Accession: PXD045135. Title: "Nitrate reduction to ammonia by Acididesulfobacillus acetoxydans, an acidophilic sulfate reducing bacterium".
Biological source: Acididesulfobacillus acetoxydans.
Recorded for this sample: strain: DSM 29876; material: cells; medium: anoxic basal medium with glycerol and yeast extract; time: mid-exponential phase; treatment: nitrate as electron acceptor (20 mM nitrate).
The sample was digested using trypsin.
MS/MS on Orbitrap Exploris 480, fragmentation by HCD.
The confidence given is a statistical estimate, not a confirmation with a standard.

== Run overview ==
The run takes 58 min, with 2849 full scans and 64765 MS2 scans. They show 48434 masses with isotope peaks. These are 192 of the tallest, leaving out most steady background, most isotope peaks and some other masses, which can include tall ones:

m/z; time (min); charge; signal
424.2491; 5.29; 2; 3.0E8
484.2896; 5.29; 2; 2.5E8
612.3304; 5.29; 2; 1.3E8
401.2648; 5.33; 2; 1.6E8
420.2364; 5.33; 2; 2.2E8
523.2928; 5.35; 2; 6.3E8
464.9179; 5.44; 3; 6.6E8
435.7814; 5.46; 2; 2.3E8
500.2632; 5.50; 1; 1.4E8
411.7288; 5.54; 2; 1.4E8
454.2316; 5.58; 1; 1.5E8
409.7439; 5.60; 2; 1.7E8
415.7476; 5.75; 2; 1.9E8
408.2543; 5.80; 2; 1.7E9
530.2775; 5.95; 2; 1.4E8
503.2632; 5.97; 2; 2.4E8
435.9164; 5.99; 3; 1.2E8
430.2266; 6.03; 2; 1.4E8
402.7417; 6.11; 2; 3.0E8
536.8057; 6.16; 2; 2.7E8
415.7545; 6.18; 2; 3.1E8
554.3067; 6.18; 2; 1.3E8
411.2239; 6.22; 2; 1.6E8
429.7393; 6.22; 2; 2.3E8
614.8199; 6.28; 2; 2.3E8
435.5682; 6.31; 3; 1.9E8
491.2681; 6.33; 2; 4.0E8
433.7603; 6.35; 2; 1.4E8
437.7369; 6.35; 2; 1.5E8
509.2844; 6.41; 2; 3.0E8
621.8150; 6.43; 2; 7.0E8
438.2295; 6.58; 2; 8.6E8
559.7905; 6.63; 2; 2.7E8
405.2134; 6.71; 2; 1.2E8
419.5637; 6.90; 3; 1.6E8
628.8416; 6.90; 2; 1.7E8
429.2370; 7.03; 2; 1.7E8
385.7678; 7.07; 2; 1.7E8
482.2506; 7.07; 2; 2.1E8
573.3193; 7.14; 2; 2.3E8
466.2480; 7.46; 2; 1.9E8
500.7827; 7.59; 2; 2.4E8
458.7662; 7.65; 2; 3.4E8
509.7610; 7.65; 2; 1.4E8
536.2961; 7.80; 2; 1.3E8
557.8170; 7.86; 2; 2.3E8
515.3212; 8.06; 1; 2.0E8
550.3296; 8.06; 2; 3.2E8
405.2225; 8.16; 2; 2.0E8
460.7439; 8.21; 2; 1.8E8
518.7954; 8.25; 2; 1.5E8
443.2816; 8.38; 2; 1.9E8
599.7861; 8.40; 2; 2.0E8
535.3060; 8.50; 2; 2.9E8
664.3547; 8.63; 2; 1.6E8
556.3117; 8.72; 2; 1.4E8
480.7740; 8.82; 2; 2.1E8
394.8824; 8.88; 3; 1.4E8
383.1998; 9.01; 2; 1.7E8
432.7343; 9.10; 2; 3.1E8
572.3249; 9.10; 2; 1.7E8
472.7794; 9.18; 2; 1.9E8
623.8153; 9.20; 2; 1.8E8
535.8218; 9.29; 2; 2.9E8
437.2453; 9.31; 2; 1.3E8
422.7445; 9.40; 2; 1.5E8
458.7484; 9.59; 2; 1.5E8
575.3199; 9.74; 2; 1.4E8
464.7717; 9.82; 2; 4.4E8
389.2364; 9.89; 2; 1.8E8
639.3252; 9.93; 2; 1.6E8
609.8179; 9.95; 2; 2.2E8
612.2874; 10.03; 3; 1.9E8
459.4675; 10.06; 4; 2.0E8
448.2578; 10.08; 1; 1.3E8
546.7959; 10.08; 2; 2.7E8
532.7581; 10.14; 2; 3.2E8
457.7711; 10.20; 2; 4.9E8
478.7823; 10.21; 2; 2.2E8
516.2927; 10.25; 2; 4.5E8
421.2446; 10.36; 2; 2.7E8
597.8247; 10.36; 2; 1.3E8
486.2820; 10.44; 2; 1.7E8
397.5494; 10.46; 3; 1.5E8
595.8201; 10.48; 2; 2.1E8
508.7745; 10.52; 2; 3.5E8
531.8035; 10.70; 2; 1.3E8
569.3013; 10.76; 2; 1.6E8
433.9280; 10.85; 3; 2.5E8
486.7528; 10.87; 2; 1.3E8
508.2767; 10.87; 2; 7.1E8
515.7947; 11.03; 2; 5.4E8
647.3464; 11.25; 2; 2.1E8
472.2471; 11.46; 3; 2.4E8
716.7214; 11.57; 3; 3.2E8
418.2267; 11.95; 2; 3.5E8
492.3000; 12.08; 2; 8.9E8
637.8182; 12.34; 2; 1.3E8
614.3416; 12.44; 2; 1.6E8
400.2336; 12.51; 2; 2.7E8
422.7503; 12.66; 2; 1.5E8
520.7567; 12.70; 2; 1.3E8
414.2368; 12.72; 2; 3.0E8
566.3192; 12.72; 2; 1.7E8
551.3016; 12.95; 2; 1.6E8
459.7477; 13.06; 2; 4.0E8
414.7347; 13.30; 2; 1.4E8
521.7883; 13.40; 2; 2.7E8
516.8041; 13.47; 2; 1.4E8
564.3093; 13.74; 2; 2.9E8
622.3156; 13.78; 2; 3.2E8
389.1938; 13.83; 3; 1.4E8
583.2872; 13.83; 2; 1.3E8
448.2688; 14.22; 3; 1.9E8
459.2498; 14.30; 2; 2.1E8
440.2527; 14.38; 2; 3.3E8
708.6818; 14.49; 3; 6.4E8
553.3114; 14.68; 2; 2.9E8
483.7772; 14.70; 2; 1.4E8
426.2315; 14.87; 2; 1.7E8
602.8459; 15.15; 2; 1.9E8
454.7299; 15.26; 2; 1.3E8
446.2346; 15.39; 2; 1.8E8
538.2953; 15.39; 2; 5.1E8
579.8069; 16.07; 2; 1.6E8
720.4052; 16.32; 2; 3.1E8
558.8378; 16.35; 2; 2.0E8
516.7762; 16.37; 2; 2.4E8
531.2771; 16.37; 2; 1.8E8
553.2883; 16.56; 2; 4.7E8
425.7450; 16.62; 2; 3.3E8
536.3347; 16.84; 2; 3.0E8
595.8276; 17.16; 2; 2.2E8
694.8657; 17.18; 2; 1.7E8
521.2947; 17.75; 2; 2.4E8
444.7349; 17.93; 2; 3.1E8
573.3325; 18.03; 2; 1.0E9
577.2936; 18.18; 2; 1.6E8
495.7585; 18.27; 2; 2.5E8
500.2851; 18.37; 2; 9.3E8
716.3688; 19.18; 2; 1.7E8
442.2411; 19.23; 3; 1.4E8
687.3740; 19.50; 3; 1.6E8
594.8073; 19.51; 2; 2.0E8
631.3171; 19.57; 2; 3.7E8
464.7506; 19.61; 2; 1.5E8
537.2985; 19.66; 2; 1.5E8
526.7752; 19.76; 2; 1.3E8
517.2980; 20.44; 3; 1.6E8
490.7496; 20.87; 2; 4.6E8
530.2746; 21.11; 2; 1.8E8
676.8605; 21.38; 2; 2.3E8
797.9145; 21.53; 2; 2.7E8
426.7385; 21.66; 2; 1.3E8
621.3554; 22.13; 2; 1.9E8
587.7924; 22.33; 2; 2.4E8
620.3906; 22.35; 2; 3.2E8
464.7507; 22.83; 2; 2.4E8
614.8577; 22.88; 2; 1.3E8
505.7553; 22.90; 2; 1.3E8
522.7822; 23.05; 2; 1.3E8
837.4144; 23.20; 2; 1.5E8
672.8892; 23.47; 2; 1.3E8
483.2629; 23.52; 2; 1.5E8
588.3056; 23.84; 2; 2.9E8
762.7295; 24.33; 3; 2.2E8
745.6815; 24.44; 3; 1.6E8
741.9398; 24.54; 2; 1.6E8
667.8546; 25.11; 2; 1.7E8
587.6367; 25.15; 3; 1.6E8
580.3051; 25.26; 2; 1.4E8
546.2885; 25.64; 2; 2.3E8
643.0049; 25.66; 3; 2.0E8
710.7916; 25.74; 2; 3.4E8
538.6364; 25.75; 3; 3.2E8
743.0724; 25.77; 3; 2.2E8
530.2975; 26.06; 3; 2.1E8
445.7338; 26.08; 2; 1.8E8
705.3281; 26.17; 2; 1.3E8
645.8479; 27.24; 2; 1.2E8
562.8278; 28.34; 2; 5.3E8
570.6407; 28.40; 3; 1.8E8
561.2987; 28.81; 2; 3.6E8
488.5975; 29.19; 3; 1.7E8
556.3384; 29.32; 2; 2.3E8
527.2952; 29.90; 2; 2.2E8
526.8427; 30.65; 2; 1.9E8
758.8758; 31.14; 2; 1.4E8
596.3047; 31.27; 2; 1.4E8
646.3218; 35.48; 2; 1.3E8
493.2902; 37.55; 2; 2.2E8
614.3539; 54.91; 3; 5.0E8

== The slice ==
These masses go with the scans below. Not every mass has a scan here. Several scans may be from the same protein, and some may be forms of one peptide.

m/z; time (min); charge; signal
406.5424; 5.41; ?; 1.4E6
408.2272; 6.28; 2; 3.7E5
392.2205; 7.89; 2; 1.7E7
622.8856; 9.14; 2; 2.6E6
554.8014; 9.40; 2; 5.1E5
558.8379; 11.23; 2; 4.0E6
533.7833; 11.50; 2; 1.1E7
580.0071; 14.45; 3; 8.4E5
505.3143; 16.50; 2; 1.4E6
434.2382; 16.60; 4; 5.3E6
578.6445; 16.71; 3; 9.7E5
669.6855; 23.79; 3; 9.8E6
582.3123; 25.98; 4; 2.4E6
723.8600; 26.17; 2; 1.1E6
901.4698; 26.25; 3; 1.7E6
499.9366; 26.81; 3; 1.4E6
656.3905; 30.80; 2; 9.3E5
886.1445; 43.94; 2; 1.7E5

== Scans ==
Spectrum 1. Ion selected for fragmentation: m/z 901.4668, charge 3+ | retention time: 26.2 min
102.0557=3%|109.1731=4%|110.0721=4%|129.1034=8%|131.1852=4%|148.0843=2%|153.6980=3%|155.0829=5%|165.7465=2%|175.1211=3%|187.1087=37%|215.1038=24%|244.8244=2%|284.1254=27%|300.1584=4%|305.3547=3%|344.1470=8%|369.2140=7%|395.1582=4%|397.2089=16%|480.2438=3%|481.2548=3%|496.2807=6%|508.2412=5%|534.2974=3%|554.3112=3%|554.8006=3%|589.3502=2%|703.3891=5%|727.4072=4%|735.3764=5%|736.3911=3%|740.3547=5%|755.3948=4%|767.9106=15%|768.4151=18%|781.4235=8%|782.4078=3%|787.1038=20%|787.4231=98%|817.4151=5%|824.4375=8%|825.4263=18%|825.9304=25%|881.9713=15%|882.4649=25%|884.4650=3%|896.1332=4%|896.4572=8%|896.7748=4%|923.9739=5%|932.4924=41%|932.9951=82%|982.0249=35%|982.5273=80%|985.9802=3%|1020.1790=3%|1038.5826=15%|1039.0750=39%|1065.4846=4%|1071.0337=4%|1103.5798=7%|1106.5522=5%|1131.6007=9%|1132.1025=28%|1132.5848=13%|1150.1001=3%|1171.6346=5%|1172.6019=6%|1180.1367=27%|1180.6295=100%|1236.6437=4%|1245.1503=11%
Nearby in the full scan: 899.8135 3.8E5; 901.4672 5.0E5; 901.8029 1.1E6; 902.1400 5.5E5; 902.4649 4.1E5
Marked peaks: {"175.1211": "y(1) +R", "727.4072": "y(7)", "554.3112": "y(10)²⁺ +HSR", "703.3891": "y(13)²⁺ +QGL", "767.9106": "y(14)²⁺ +E", "825.4263": "y(15)²⁺ +D", "881.9713": "y(16)²⁺ +I", "932.4924": "y(17)²⁺ +T", "982.0249": "y(18)²⁺ +V", "1038.5826": "y(19)²⁺ +I", "1131.6007": "y(21)²⁺ +GE", "1180.1367": "y(22)²⁺ +P", "215.1038": "b(2) +DV", "344.1470": "b(3) +E", "740.3547": "b(7)", "1172.6019": "b(22)²⁺", "923.9739": "y(17)-NH3²⁺", "187.1087": "a(2)", "284.1254": "int EPG", "300.1584": "int GEI", "369.2140": "int PGLT", "397.2089": "int PGEI", "496.2807": "int PGEIV", "102.0557": "imm(E)", "110.0721": "imm(H)", "768.4151": "y(14)²⁺ isotope", "825.9304": "y(15)²⁺ isotope", "882.4649": "y(16)²⁺ isotope", "932.9951": "y(17)²⁺ isotope", "982.5273": "y(18)²⁺ isotope"}
Top candidate: DVEPGEIVTIDEQGLHSRPGLTSPR, probability 99%
From: Amidophosphoribosyltransferase (purF, A0A8S0X4Q0)

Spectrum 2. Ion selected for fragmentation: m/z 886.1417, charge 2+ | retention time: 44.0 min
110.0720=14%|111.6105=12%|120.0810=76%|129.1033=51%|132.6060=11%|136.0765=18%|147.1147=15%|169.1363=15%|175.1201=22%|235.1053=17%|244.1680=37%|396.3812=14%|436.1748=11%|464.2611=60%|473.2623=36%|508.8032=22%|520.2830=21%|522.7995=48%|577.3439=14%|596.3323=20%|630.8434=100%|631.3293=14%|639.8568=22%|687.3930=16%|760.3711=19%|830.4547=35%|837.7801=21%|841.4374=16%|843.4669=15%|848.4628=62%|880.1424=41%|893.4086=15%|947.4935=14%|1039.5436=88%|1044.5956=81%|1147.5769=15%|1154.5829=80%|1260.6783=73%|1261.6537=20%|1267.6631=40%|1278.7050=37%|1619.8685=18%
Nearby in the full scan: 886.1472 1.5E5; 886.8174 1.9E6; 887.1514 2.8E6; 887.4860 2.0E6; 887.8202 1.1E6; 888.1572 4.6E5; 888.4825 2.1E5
Marked peaks: no assignments
Top candidate: unidentified
A peptide near this m/z would explain some peaks: VGIGHPSLSPVFSILDPTYTFSVPK (3+, m/z 886.82): y(1) 147.1147, y(2) 244.1680, b(5) 464.2611, b(9) 848.4628, y(9) 1039.5436, y(11) 1267.6631, b(16) 1619.8685

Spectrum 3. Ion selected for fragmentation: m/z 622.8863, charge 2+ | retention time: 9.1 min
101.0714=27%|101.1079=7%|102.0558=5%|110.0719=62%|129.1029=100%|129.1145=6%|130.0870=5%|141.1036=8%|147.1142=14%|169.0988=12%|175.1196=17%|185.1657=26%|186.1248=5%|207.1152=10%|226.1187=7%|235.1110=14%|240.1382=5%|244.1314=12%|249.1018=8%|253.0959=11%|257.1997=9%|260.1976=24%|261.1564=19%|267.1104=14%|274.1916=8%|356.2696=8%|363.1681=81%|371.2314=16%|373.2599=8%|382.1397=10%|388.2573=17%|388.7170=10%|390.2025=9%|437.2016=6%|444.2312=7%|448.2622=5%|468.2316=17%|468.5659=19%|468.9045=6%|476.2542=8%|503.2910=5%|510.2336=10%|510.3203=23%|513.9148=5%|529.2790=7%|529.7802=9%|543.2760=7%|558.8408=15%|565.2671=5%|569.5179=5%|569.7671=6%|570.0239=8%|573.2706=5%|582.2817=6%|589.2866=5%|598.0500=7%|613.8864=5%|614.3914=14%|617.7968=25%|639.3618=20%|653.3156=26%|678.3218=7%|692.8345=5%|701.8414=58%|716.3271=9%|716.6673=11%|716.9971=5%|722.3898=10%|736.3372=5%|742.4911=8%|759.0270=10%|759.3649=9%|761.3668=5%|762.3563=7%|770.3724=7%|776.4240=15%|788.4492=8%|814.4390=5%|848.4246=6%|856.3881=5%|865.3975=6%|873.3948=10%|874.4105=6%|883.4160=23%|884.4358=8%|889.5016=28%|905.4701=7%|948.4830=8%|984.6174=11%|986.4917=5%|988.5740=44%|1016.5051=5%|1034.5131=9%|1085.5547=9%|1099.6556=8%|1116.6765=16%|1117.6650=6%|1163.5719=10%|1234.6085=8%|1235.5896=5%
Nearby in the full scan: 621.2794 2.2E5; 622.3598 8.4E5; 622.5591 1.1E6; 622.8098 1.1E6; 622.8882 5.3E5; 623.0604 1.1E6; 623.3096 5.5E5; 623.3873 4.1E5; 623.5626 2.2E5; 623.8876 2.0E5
Marked peaks: {"147.1142": "y(1) +K", "261.1564": "y(2) +N", "390.2025": "y(3) +E", "503.2910": "y(4) +L", "788.4492": "y(7) +TAL", "889.5016": "y(8) +T", "988.5740": "y(9) +V", "1116.6765": "y(10) +K", "558.8408": "y(10)²⁺", "257.1997": "b(2) +KK", "356.2696": "b(3) +V", "742.4911": "b(7)", "984.6174": "b(9) +LE", "129.1029": "y(1)-H2O", "130.0870": "y(1)-NH3", "244.1314": "y(2)-NH3", "1099.6556": "y(10)-NH3", "101.1079": "a(1)", "613.8864": "parent-H2O²⁺", "102.0558": "imm(E)"}
Top candidate: KKVTTALLENK, probability 99%
From: UPF0251 protein DEACI_1021 (DEACI_1021, A0A8S0W262)
Likely co-fragmented peptide: VLKDHEPEHPAAEEEHEHVVR (4+, m/z 622.56): y(1) 175.1196, y(2) 274.1916, y(3) 373.2599, y(4) 510.3203, y(5) 639.3618, b(6) 722.3898, y(6) 776.4240, y(7) 905.4701, b(8) 948.4830, y(8) 1034.5131, b(9) 1085.5547

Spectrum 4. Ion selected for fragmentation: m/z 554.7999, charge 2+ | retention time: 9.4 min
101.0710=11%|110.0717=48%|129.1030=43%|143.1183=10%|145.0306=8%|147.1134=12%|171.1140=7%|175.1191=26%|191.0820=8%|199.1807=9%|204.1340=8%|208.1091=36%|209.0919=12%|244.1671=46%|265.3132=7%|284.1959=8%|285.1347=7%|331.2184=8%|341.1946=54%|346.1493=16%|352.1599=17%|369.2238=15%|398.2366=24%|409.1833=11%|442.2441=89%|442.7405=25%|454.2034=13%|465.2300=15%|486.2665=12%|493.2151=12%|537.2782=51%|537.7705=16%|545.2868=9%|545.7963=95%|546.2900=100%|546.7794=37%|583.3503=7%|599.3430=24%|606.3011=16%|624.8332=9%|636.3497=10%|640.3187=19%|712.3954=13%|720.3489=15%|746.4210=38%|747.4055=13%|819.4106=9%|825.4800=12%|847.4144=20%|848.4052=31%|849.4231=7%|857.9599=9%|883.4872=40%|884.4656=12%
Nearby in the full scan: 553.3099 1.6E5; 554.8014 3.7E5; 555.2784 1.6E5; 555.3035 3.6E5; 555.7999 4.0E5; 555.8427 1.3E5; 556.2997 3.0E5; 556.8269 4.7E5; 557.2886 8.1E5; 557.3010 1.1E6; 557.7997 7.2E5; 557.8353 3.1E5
Marked peaks: {"147.1134": "y(1) +K", "244.1671": "y(2) +P", "486.2665": "y(4) +NQ", "599.3430": "y(5) +I", "746.4210": "y(6) +F", "883.4872": "y(7) +H", "442.2441": "y(7)²⁺", "129.1030": "y(1)-H2O", "208.1091": "b(2)-H2O", "209.0919": "b(2)-NH3", "346.1493": "b(3)-NH3", "493.2151": "b(4)-NH3", "606.3011": "b(5)-NH3", "720.3489": "b(6)-NH3", "847.4144": "b(7)-H2O", "848.4052": "b(7)-NH3", "101.0710": "a(1)", "545.7963": "parent-H2O²⁺", "546.2900": "parent-NH3²⁺", "285.1347": "int HF", "110.0717": "imm(H)"}
Top candidate: QPHFINQPK, probability 95%
From: MCRA family (DEACI_2923, A0A8S0W4C8)

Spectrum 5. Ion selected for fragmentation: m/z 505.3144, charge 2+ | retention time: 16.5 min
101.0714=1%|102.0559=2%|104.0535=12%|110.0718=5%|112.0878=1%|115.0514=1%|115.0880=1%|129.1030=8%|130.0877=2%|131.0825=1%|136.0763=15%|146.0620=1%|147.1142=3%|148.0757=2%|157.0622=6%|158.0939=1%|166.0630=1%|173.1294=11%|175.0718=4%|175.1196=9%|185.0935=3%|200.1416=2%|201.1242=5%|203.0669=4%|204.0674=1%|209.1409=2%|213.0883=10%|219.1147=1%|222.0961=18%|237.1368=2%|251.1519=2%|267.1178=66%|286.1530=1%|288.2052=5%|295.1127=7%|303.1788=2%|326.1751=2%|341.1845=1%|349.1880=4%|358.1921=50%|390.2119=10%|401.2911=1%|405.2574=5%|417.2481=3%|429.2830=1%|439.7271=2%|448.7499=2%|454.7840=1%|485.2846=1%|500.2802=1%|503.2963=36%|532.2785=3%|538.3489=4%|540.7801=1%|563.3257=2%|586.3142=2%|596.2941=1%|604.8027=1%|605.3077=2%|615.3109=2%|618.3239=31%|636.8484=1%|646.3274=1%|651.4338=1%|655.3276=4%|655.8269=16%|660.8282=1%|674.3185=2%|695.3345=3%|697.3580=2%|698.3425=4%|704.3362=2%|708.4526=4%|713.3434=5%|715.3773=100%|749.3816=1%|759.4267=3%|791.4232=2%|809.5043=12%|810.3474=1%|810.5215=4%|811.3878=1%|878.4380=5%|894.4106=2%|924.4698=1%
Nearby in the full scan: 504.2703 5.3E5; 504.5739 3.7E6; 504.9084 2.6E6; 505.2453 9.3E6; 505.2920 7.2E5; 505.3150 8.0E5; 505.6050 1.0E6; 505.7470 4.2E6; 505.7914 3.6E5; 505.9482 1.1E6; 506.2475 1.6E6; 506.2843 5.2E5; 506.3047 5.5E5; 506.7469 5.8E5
Marked peaks: {"175.1196": "y(1) +R", "288.2052": "y(2) +L", "401.2911": "y(3) +I", "538.3489": "y(4) +H", "651.4338": "y(5) +I", "708.4526": "y(6) +G", "809.5043": "y(7) +T", "405.2574": "y(7)²⁺", "454.7840": "y(8)²⁺ +V", "201.1242": "b(2) +TV", "158.0939": "y(1)-NH3", "341.1845": "b(4)-H2O", "173.1294": "a(2)", "110.0718": "imm(H)", "112.0878": "imm(R-NH3)"}
Top candidate: TVTGIHILR, probability 90%
From: MCRA family (DEACI_2923, A0A8S0W4C8)
Likely co-fragmented peptide: MYPDLSQR (2+, m/z 505.25): b(2) 295.1127, y(2) 303.1788, y(3) 390.2119, y(4) 503.2963, y(5) 618.3239, y(6) 715.3773, y(7) 878.4380

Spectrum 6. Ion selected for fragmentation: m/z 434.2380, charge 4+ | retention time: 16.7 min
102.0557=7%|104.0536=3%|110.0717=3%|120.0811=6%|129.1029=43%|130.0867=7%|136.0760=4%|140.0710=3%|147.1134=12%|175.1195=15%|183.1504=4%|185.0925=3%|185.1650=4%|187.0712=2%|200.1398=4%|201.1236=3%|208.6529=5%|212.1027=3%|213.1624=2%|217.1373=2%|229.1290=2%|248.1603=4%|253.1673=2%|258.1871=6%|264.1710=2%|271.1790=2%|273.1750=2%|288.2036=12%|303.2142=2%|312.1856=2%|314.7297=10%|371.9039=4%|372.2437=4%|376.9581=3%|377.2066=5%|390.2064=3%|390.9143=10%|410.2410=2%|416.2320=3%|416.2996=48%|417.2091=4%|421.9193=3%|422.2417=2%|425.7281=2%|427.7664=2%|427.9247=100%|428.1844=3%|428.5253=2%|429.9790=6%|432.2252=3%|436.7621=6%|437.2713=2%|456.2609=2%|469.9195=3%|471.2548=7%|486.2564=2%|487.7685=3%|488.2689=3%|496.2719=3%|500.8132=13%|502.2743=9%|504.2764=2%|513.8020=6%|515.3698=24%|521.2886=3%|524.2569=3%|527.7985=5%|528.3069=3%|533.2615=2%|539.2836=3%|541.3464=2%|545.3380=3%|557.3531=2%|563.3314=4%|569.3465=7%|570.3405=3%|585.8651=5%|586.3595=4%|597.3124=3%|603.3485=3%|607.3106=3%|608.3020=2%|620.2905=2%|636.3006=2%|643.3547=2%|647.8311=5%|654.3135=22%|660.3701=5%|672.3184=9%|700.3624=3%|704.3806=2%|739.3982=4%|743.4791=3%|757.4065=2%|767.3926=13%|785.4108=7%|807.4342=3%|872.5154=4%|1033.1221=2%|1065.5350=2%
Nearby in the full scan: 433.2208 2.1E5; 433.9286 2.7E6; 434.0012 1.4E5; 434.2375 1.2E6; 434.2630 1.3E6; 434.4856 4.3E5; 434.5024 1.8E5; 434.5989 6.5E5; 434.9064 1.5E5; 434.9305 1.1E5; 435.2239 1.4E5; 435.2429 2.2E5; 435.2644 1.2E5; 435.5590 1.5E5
Marked peaks: {"175.1195": "y(1) +R", "303.2142": "y(2) +K", "416.2996": "y(3) +I", "208.6529": "y(3)²⁺", "545.3380": "y(4) +E", "273.1750": "y(4)²⁺", "660.3701": "y(5) +D", "807.4342": "y(6) +F", "1065.5350": "y(8) +EE", "533.2615": "y(8)²⁺", "597.3124": "y(9)²⁺ +K", "647.8311": "y(10)²⁺ +T", "432.2252": "y(10)³⁺", "704.3806": "y(11)²⁺ +L", "469.9195": "y(11)³⁺", "502.2743": "y(12)³⁺ +P", "376.9581": "y(12)⁴⁺", "200.1398": "y(3)-NH3²⁺", "528.3069": "y(4)-NH3", "264.1710": "y(4)-H2O²⁺", "524.2569": "y(8)-H2O²⁺", "212.1027": "b(2)-H2O", "422.2417": "b(4)-H2O", "429.9790": "parent-NH3⁴⁺", "486.2564": "int DEIK", "102.0557": "imm(E)", "120.0811": "imm(F)", "377.2066": "y(12)⁴⁺ isotope"}
Top candidate: QTPLTKEEFDEIKR, probability 90%
From: HD domain protein (DEACI_2446, A0A8S0XXI8)

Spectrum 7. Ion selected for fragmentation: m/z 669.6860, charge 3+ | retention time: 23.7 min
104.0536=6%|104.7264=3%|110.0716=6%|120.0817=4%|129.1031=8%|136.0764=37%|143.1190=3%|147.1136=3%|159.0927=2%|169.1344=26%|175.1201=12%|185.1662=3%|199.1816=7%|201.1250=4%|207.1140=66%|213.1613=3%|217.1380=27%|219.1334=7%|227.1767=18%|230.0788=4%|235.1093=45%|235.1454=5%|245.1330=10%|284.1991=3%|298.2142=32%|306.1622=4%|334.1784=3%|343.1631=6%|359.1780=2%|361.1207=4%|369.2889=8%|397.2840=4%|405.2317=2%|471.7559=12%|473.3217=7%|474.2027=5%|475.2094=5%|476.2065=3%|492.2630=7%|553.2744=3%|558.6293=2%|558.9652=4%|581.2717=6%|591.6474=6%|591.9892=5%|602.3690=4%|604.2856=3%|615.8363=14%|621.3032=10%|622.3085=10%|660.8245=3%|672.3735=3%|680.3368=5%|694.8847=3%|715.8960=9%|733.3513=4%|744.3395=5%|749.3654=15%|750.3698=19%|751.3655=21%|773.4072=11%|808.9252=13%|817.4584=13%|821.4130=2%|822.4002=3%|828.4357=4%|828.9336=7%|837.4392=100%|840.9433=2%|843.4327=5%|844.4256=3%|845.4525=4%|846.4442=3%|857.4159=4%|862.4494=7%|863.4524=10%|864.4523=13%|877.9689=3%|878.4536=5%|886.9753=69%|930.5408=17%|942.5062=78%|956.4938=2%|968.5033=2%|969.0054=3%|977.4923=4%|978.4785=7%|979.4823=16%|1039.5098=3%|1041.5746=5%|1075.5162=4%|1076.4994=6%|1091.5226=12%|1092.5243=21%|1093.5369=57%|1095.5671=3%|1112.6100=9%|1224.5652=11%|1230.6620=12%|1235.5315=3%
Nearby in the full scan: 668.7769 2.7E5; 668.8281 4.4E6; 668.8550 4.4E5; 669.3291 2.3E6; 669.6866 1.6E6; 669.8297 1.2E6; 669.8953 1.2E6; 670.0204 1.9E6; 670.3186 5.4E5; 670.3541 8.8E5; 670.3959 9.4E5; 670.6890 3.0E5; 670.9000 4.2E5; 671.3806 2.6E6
Marked peaks: {"175.1201": "y(1) +R", "473.3217": "y(4) +GLK", "602.3690": "y(5) +E", "817.4584": "y(7) +SQ", "930.5408": "y(8) +L", "1230.6620": "y(10) +HY", "615.8363": "y(10)²⁺", "672.3735": "y(11)²⁺ +L", "715.8960": "y(12)²⁺ +S", "773.4072": "y(13)²⁺ +D", "808.9252": "y(14)²⁺ +A", "837.4392": "y(15)²⁺ +G", "558.6293": "y(15)³⁺", "886.9753": "y(16)²⁺ +V", "591.6474": "y(16)³⁺", "968.5033": "y(17)²⁺ +Y", "235.1093": "b(2) +AY", "334.1784": "b(3) +V", "828.4357": "y(15)-H2O²⁺", "828.9336": "y(15)-NH3²⁺", "877.9689": "y(16)-H2O²⁺", "878.4536": "y(16)-NH3²⁺", "207.1140": "a(2)", "201.1250": "int SL", "343.1631": "int VGAD", "110.0716": "imm(H)", "136.0764": "imm(Y)", "558.9652": "y(15)³⁺ isotope", "969.0054": "y(17)²⁺ isotope"}
Top candidate: AYVGADSLHYLSQEGLKR, probability 99%
From: Amidophosphoribosyltransferase (purF, A0A8S0X4Q0)
Likely co-fragmented peptide: LMNDLQESVMR (2+, m/z 668.33): b(2) 245.1330, y(2) 306.1622, b(3) 359.1780, y(3) 405.2317, b(4) 474.2027, y(4) 492.2630, y(5) 621.3032, y(6) 749.3654, y(7) 862.4494, y(9) 1091.5226

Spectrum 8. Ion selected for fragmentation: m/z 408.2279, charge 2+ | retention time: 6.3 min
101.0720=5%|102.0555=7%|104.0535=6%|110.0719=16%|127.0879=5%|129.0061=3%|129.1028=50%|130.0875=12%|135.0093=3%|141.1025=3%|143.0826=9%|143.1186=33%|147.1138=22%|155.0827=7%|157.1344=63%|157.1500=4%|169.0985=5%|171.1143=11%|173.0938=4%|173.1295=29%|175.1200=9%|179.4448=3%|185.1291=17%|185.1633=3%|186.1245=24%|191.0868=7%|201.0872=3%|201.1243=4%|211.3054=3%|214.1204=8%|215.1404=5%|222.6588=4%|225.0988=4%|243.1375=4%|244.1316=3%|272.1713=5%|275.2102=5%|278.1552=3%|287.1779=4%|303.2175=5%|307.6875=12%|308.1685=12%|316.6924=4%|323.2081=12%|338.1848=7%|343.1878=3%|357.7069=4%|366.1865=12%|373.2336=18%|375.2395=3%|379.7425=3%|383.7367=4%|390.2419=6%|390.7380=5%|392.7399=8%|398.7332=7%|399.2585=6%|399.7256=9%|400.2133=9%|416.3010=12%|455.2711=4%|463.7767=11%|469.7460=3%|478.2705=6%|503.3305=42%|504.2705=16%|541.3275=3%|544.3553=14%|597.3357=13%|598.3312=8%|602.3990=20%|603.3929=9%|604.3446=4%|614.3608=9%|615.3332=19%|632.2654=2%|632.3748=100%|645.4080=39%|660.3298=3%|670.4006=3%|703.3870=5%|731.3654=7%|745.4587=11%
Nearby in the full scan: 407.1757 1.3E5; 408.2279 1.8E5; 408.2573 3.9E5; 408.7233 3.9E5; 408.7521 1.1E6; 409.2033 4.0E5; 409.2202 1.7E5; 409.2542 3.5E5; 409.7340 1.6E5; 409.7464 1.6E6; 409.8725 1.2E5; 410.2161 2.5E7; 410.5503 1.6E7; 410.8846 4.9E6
Marked peaks: {"147.1138": "y(1) +K", "278.1552": "y(2) +M", "478.2705": "y(4) +SI", "615.3332": "y(5) +H", "308.1685": "y(5)²⁺", "357.7069": "y(6)²⁺ +V", "201.1243": "b(2) +TV", "338.1848": "b(3) +H", "129.1028": "y(1)-H2O", "130.0875": "y(1)-NH3", "173.1295": "a(2)", "104.0535": "imm(M)", "110.0719": "imm(H)"}
Top candidate: TVHSIMK, probability 95%
From: HD domain protein (DEACI_2446, A0A8S0XXI8)

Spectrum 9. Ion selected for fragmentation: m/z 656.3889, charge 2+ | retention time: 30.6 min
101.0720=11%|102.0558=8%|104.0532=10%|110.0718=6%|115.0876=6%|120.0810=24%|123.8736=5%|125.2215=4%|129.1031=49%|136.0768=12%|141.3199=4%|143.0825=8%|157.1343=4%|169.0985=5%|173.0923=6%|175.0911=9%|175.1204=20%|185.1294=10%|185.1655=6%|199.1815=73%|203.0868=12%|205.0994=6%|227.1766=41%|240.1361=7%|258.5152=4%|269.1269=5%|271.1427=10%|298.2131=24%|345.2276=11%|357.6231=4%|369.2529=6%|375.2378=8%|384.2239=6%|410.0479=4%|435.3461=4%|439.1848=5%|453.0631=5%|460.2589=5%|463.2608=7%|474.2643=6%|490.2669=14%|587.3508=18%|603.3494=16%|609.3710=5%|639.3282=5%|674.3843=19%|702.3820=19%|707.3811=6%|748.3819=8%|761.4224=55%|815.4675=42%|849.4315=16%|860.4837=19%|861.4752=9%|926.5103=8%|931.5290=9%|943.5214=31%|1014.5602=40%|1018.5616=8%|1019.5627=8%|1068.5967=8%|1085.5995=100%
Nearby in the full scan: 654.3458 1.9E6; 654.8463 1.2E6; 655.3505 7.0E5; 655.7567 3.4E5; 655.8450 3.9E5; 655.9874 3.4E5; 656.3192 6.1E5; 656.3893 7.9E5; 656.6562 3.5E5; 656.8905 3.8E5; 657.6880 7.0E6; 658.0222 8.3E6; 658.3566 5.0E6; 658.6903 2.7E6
Marked peaks: {"175.1204": "y(1) +R", "345.2276": "y(3) +GI", "474.2643": "y(4) +E", "587.3508": "y(5) +L", "702.3820": "y(6) +D", "815.4675": "y(7) +L", "943.5214": "y(8) +Q", "1014.5602": "y(9) +A", "1085.5995": "y(10) +A", "227.1766": "b(2) +LI", "298.2131": "b(3) +A", "369.2529": "b(4) +A", "926.5103": "y(8)-NH3", "463.2608": "y(8)-H2O²⁺", "199.1815": "a(2)", "115.0876": "int AA-CO", "143.0825": "int AA", "157.1343": "int IA-CO", "185.1294": "int IA", "271.1427": "int AAQ", "384.2239": "int IAAQ", "101.0720": "imm(Q)", "102.0558": "imm(E)"}
Top candidate: LIAAQLDLEGIR, probability 99%
From: Amidophosphoribosyltransferase (purF, A0A8S0X4Q0)

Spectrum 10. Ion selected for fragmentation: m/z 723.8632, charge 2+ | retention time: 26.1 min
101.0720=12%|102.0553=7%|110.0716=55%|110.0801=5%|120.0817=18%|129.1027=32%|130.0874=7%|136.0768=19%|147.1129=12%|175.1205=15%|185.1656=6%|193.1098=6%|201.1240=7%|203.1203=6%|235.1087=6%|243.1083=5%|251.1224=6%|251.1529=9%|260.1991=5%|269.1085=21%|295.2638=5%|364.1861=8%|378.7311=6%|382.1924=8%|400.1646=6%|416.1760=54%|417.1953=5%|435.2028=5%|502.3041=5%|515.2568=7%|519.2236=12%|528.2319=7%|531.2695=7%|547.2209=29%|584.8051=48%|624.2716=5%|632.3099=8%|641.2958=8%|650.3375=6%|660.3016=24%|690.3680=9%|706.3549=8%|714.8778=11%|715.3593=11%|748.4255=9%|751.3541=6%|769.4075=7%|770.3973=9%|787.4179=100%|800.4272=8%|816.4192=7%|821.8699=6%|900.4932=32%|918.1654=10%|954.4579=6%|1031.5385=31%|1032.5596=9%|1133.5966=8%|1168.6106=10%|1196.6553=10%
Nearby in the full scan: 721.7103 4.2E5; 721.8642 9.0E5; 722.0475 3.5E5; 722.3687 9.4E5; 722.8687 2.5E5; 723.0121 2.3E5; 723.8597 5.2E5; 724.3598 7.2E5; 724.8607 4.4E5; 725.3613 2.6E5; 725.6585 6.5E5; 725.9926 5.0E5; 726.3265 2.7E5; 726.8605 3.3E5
Marked peaks: {"147.1129": "y(1) +K", "260.1991": "y(2) +L", "502.3041": "y(4) +NQ", "690.3680": "y(6) +GM", "787.4179": "y(7) +P", "900.4932": "y(8) +L", "1031.5385": "y(9) +M", "1168.6106": "y(10) +H", "584.8051": "y(10)²⁺", "650.3375": "y(11)²⁺ +M", "416.1760": "b(3) +FMH", "547.2209": "b(4) +M", "660.3016": "b(5) +L", "129.1027": "y(1)-H2O", "130.0874": "y(1)-NH3", "770.3973": "y(7)-NH3", "251.1224": "a(2)", "519.2236": "a(4)", "632.3099": "a(5)", "715.3593": "parent-NH3²⁺", "243.1083": "int NQ", "269.1085": "int MH", "382.1924": "int HML", "400.1646": "int PGMN", "101.0720": "imm(Q)", "110.0716": "imm(H)", "120.0817": "imm(F)"}
Top candidate: FMHMLPGMNQLK, probability 99%
From: MCRA family (DEACI_2923, A0A8S0W4C8)

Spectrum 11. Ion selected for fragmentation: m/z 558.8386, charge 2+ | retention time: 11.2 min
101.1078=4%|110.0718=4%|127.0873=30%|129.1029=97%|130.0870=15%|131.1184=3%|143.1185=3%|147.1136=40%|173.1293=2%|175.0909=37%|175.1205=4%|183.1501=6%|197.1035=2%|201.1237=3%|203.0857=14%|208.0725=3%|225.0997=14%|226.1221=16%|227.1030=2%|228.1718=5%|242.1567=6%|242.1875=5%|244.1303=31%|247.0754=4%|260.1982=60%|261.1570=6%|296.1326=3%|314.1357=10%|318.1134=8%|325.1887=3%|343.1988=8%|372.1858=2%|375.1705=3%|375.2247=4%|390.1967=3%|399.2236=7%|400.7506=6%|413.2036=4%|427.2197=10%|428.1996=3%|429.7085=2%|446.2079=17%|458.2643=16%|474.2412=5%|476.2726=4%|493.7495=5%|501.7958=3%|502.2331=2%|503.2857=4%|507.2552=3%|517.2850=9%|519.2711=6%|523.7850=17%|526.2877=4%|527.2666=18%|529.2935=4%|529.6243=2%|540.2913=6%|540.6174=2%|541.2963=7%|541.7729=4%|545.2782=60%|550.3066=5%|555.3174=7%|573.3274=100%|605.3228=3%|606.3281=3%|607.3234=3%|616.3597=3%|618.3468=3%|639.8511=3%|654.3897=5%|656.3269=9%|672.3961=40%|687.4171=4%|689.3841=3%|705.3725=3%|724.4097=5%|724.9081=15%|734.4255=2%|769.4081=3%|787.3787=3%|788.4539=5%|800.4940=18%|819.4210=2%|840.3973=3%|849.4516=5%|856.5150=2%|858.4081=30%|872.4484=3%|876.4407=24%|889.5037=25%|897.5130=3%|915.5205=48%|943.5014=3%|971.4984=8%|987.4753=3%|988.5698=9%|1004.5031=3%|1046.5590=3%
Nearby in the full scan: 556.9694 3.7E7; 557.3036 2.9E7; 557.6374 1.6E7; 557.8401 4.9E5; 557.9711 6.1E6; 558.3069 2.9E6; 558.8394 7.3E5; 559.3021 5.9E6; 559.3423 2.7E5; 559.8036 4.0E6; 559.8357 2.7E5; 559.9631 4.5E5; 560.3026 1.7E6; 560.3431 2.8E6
Compared with scan 3, the neutral mass is about 128.10 Da lighter. The peaks in common include scan 3's y(1), y(2), y(3), y(4), y(7), y(8) and y(9). Shifted by that mass: that scan's b(3) to 228.1718 (b(2) here), b(9) to 856.5150 (b(8) here).
Marked peaks: {"147.1136": "y(1) +K", "261.1570": "y(2) +N", "390.1967": "y(3) +E", "503.2857": "y(4) +L", "788.4539": "y(7) +TAL", "889.5037": "y(8) +T", "988.5698": "y(9) +V", "228.1718": "b(2) +KV", "856.5150": "b(8)", "129.1029": "y(1)-H2O", "130.0870": "y(1)-NH3", "244.1303": "y(2)-NH3", "372.1858": "y(3)-H2O", "101.1078": "a(1)"}
Top candidate: KVTTALLENK, probability 90%
From: UPF0251 protein DEACI_1021 (DEACI_1021, A0A8S0W262)
Likely co-fragmented peptide: AMDKVPTDIK (2+, m/z 559.30): b(2) 203.0857, y(2) 260.1982, b(3) 318.1134, y(3) 375.2247, b(4) 446.2079, y(4) 476.2726, b(5) 545.2782, y(5) 573.3274, y(6) 672.3961, y(7) 800.4940, b(8) 858.4081, y(8) 915.5205, y(9) 1046.5590

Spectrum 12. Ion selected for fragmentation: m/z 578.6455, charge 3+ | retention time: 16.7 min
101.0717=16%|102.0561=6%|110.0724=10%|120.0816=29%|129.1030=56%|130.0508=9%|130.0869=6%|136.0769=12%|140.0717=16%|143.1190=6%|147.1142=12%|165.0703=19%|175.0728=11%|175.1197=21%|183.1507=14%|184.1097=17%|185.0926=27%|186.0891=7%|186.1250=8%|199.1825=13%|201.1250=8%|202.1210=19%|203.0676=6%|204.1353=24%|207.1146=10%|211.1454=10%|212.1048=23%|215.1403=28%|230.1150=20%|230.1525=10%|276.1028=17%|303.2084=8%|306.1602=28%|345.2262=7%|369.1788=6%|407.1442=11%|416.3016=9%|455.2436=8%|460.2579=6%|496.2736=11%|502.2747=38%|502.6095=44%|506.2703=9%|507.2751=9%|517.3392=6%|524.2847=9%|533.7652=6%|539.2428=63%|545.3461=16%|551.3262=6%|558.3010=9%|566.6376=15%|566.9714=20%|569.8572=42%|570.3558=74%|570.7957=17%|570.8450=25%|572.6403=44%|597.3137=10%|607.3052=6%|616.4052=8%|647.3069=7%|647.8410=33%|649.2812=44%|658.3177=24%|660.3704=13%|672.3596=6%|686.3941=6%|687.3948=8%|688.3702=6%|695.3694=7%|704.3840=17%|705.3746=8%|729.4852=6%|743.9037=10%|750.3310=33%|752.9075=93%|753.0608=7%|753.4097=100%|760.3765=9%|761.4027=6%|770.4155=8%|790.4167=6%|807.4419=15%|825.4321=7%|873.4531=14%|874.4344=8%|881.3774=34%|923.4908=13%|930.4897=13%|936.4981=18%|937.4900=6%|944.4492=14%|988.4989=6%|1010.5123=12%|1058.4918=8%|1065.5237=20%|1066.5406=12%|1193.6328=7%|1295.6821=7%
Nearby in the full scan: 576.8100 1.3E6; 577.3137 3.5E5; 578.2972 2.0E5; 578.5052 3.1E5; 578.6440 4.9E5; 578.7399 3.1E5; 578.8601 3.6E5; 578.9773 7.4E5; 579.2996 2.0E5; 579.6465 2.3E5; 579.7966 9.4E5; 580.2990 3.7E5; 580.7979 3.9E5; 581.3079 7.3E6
The same neutral mass as scan 6, in a different charge state and at about the same time. The peaks in common include that scan's y(4), y(5), y(6), y(8), y(9)²⁺, y(10)²⁺, y(11)²⁺ and y(12)³⁺.
Marked peaks: {"175.1197": "y(1) +R", "416.3016": "y(3) +IK", "545.3461": "y(4) +E", "660.3704": "y(5) +D", "807.4419": "y(6) +F", "936.4981": "y(7) +E", "1065.5237": "y(8) +E", "1193.6328": "y(9) +K", "597.3137": "y(9)²⁺", "647.8410": "y(10)²⁺ +T", "704.3840": "y(11)²⁺ +L", "752.9075": "y(12)²⁺ +P", "502.2747": "y(12)³⁺", "230.1150": "b(2) +QT", "790.4167": "y(6)-NH3", "695.3694": "y(11)-H2O²⁺", "743.9037": "y(12)-H2O²⁺", "212.1048": "b(2)-H2O", "455.2436": "b(8)-H2O²⁺", "101.0717": "a(1)", "202.1210": "a(2)", "572.6403": "parent-H2O³⁺", "102.0561": "imm(E)", "120.0816": "imm(F)", "502.6095": "y(12)³⁺ isotope", "753.4097": "y(12)²⁺ isotope"}
Top candidate: QTPLTKEEFDEIKR, probability 99%
From: HD domain protein (DEACI_2446, A0A8S0XXI8)

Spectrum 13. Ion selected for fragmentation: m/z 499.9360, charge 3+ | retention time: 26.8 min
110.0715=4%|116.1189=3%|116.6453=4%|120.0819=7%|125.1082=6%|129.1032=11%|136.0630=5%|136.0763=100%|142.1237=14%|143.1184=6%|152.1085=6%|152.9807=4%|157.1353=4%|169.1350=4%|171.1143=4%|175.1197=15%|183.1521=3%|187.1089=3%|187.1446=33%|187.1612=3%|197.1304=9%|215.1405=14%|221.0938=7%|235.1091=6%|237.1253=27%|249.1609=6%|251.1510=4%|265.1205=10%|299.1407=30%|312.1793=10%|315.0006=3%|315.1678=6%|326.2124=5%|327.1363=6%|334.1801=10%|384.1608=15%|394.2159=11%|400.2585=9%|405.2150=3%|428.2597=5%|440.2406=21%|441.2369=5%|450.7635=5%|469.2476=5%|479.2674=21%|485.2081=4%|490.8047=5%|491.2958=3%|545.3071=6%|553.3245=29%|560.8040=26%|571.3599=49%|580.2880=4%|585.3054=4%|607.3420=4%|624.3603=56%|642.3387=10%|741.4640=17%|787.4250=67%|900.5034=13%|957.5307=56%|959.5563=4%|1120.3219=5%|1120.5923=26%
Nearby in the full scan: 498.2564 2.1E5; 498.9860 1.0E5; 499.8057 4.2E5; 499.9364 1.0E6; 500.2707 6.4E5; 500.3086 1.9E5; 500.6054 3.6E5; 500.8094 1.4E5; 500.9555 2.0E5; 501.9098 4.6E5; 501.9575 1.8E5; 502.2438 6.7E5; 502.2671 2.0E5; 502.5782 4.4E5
Marked peaks: {"175.1197": "y(1) +R", "312.1793": "y(2) +H", "440.2406": "y(3) +Q", "553.3245": "y(4) +L", "624.3603": "y(5) +A", "787.4250": "y(6) +Y", "394.2159": "y(6)²⁺", "900.5034": "y(7) +L", "450.7635": "y(7)²⁺", "957.5307": "y(8) +G", "479.2674": "y(8)²⁺", "1120.5923": "y(9) +Y", "560.8040": "y(9)²⁺", "642.3387": "y(10)²⁺ +Y", "215.1405": "b(2) +LT", "607.3420": "y(5)-NH3", "197.1304": "b(2)-H2O", "580.2880": "b(5)-H2O", "187.1446": "a(2)", "143.1184": "int GL-CO", "171.1143": "int GL", "221.0938": "int YG", "235.1091": "int YA", "237.1253": "int TY-CO", "265.1205": "int TY", "299.1407": "int YY-CO", "327.1363": "int YY", "334.1801": "int YGL", "405.2150": "int GLYA", "485.2081": "int TYYG", "110.0715": "imm(H)", "136.0763": "imm(Y)"}
Top candidate: LTYYGLYALQHR, probability 99%
From: Amidophosphoribosyltransferase (purF, A0A8S0X4Q0)

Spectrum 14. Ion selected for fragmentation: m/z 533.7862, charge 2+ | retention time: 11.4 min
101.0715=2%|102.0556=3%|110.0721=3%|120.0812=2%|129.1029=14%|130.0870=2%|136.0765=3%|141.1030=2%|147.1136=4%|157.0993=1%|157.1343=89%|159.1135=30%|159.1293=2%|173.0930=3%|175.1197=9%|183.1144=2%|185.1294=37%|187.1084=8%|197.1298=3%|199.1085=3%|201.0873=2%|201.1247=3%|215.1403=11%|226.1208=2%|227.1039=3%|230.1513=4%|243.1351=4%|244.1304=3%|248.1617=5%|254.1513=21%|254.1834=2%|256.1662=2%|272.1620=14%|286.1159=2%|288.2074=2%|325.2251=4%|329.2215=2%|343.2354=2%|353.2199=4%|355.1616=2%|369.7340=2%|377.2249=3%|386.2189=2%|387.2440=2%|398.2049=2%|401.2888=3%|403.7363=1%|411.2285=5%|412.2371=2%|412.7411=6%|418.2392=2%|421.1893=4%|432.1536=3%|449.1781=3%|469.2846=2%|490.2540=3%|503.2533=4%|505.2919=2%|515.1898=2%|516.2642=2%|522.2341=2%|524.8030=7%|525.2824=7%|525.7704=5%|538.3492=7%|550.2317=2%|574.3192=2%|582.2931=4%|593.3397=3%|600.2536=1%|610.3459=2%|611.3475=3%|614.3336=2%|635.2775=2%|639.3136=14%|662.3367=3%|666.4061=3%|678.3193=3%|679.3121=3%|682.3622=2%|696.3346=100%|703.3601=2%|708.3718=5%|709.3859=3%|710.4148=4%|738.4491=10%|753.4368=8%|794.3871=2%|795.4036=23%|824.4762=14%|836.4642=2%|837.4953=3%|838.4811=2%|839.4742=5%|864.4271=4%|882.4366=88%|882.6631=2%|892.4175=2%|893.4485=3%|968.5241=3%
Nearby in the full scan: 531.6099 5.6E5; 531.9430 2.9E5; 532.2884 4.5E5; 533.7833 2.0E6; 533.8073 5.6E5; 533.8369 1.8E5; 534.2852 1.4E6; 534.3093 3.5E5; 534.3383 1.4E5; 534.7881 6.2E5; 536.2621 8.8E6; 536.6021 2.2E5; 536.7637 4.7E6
Marked peaks: {"147.1136": "y(1) +K", "248.1617": "y(2) +T", "411.2285": "y(3) +Y", "582.2931": "y(5) +GN", "639.3136": "y(6) +G", "696.3346": "y(7) +G", "795.4036": "y(8) +V", "398.2049": "y(8)²⁺", "882.4366": "y(9) +S", "185.1294": "b(2) +AI", "272.1620": "b(3) +S", "129.1029": "y(1)-H2O", "130.0870": "y(1)-NH3", "230.1513": "y(2)-H2O", "678.3193": "y(7)-H2O", "679.3121": "y(7)-NH3", "864.4271": "y(9)-H2O", "254.1513": "b(3)-H2O", "353.2199": "b(4)-H2O", "157.1343": "a(2)", "157.0993": "int VG", "159.1135": "int SV-CO", "183.1144": "int IS-H2O", "187.1084": "int SV", "201.1247": "int IS", "226.1208": "int SVG-H2O", "244.1304": "int SVG", "286.1159": "int GGGN", "136.0765": "imm(Y)"}
Top candidate: AISVGGGNYTK, probability 99%
From: UPF0251 protein DEACI_1021 (DEACI_1021, A0A8S0W262)
Likely co-fragmented peptide: ELASQHLIR (2+, m/z 533.81): y(1) 175.1197, b(2) 243.1351, y(3) 401.2888, y(4) 538.3492, y(5) 666.4061, y(6) 753.4368, y(7) 824.4762

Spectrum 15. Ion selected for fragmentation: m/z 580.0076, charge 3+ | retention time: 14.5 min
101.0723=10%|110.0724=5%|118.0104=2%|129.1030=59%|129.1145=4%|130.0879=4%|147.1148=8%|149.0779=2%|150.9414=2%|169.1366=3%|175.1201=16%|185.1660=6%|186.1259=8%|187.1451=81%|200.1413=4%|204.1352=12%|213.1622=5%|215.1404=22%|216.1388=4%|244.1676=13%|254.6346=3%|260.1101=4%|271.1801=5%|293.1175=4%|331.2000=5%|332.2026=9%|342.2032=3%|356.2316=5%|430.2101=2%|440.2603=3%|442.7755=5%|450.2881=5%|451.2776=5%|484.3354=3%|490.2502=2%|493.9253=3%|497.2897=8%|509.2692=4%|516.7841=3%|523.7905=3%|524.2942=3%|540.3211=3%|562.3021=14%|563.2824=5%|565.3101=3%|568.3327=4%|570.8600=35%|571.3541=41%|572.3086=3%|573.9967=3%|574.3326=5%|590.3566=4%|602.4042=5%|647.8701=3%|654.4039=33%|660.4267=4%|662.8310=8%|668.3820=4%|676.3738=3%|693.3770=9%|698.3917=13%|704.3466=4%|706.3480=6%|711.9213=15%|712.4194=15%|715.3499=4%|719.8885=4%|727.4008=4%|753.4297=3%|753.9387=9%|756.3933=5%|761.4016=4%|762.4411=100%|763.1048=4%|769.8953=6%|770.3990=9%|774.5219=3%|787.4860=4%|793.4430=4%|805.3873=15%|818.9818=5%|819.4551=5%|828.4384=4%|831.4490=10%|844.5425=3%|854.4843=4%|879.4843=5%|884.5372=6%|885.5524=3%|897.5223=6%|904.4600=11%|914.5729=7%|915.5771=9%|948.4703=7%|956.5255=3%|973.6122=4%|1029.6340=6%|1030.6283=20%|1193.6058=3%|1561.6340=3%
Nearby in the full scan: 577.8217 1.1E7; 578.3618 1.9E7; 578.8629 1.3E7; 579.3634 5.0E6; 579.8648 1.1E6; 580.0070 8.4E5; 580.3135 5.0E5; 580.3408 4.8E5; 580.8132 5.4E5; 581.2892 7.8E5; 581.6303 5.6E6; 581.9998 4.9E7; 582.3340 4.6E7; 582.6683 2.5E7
Marked peaks: {"147.1148": "y(1) +K", "602.4042": "y(5)", "787.4860": "y(7) +GQ", "884.5372": "y(8) +P", "442.7755": "y(8)²⁺", "654.4039": "y(12)²⁺", "711.9213": "y(13)²⁺ +D", "762.4411": "y(14)²⁺ +T", "818.9818": "y(15)²⁺ +L", "215.1404": "b(2) +TL", "854.4843": "b(8)", "129.1030": "y(1)-H2O", "130.0879": "y(1)-NH3", "753.4297": "y(14)-H2O²⁺", "753.9387": "y(14)-NH3²⁺", "187.1451": "a(2)", "573.9967": "parent-H2O³⁺", "574.3326": "parent-NH3³⁺", "430.2101": "int TDGR", "101.0723": "imm(Q)", "129.1145": "imm(R)", "712.4194": "y(13)²⁺ isotope"}
Top candidate: TLTDGRPLPGQSIVRK, probability 99%
From: MCRA family (DEACI_2923, A0A8S0W4C8)

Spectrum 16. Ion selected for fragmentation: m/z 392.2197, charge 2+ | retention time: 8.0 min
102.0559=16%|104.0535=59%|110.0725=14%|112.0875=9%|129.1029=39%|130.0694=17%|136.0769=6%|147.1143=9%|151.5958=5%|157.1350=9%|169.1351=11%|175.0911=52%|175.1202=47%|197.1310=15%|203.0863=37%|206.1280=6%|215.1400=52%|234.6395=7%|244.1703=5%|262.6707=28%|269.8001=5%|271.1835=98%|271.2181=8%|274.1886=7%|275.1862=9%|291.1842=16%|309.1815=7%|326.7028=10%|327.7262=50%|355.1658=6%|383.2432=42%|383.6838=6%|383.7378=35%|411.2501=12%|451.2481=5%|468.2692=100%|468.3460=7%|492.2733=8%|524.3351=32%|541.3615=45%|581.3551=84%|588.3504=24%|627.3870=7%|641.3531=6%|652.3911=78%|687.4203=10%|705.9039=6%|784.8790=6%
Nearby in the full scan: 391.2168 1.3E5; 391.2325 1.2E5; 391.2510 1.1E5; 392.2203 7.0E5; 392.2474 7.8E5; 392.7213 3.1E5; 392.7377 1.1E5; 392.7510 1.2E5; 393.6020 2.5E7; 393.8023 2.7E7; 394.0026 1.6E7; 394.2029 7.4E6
Marked peaks: {"175.1202": "y(1) +R", "274.1886": "y(2) +V", "411.2501": "y(3) +H", "468.2692": "y(4) +G", "234.6395": "y(4)²⁺", "581.3551": "y(5) +I", "291.1842": "y(5)²⁺", "652.3911": "y(6) +A", "326.7028": "y(6)²⁺", "203.0863": "b(2) +MA", "451.2481": "y(4)-NH3", "175.0911": "a(2)", "104.0535": "imm(M)", "110.0725": "imm(H)", "112.0875": "imm(R-NH3)"}
Top candidate: MAIGHVR, probability 99%
From: Amidophosphoribosyltransferase (purF, A0A8S0X4Q0)

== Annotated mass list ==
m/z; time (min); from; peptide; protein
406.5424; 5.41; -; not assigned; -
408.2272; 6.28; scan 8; TVHSIMK; HD domain protein (A0A8S0XXI8)
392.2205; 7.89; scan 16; MAIGHVR; purF
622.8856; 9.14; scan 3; KKVTTALLENK; UPF0251 protein DEACI_1021 (A0A8S0W262)
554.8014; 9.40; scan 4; QPHFINQPK; MCRA family (A0A8S0W4C8)
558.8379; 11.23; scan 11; KVTTALLENK; UPF0251 protein DEACI_1021 (A0A8S0W262)
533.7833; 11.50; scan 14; AISVGGGNYTK; UPF0251 protein DEACI_1021 (A0A8S0W262)
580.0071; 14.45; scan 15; TLTDGRPLPGQSIVRK; MCRA family (A0A8S0W4C8)
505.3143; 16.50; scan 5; TVTGIHILR; MCRA family (A0A8S0W4C8)
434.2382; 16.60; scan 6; QTPLTKEEFDEIKR; HD domain protein (A0A8S0XXI8)
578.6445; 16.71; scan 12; QTPLTKEEFDEIKR; HD domain protein (A0A8S0XXI8)
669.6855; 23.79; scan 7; AYVGADSLHYLSQEGLKR; purF
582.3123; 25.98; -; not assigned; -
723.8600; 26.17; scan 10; FMHMLPGMNQLK; MCRA family (A0A8S0W4C8)
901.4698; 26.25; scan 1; DVEPGEIVTIDEQGLHSRPGLTSPR; purF
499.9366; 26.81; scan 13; LTYYGLYALQHR; purF
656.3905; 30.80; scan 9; LIAAQLDLEGIR; purF
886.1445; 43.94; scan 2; not assigned; -

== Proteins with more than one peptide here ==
- Scans 1, 7, 9, 13 and 16: 5 peptides of Amidophosphoribosyltransferase (purF, A0A8S0X4Q0). These scans cover residues 26-37, 77-83, 218-242 and 404-433 of its 467 residues.
- Scans 3, 11 and 14: 3 peptides of UPF0251 protein DEACI_1021 (DEACI_1021, A0A8S0W262). These scans cover residues 76-97 of its 162 residues.
- Scans 4, 5, 10 and 15: 4 peptides of MCRA family (DEACI_2923, A0A8S0W4C8). These scans cover residues 199-210, 257-265, 391-399 and 541-556 of its 567 residues.
- Scans 6, 8 and 12: 2 peptides of HD domain protein (DEACI_2446, A0A8S0XXI8). These scans cover residues 77-83 and 179-192 of its 355 residues.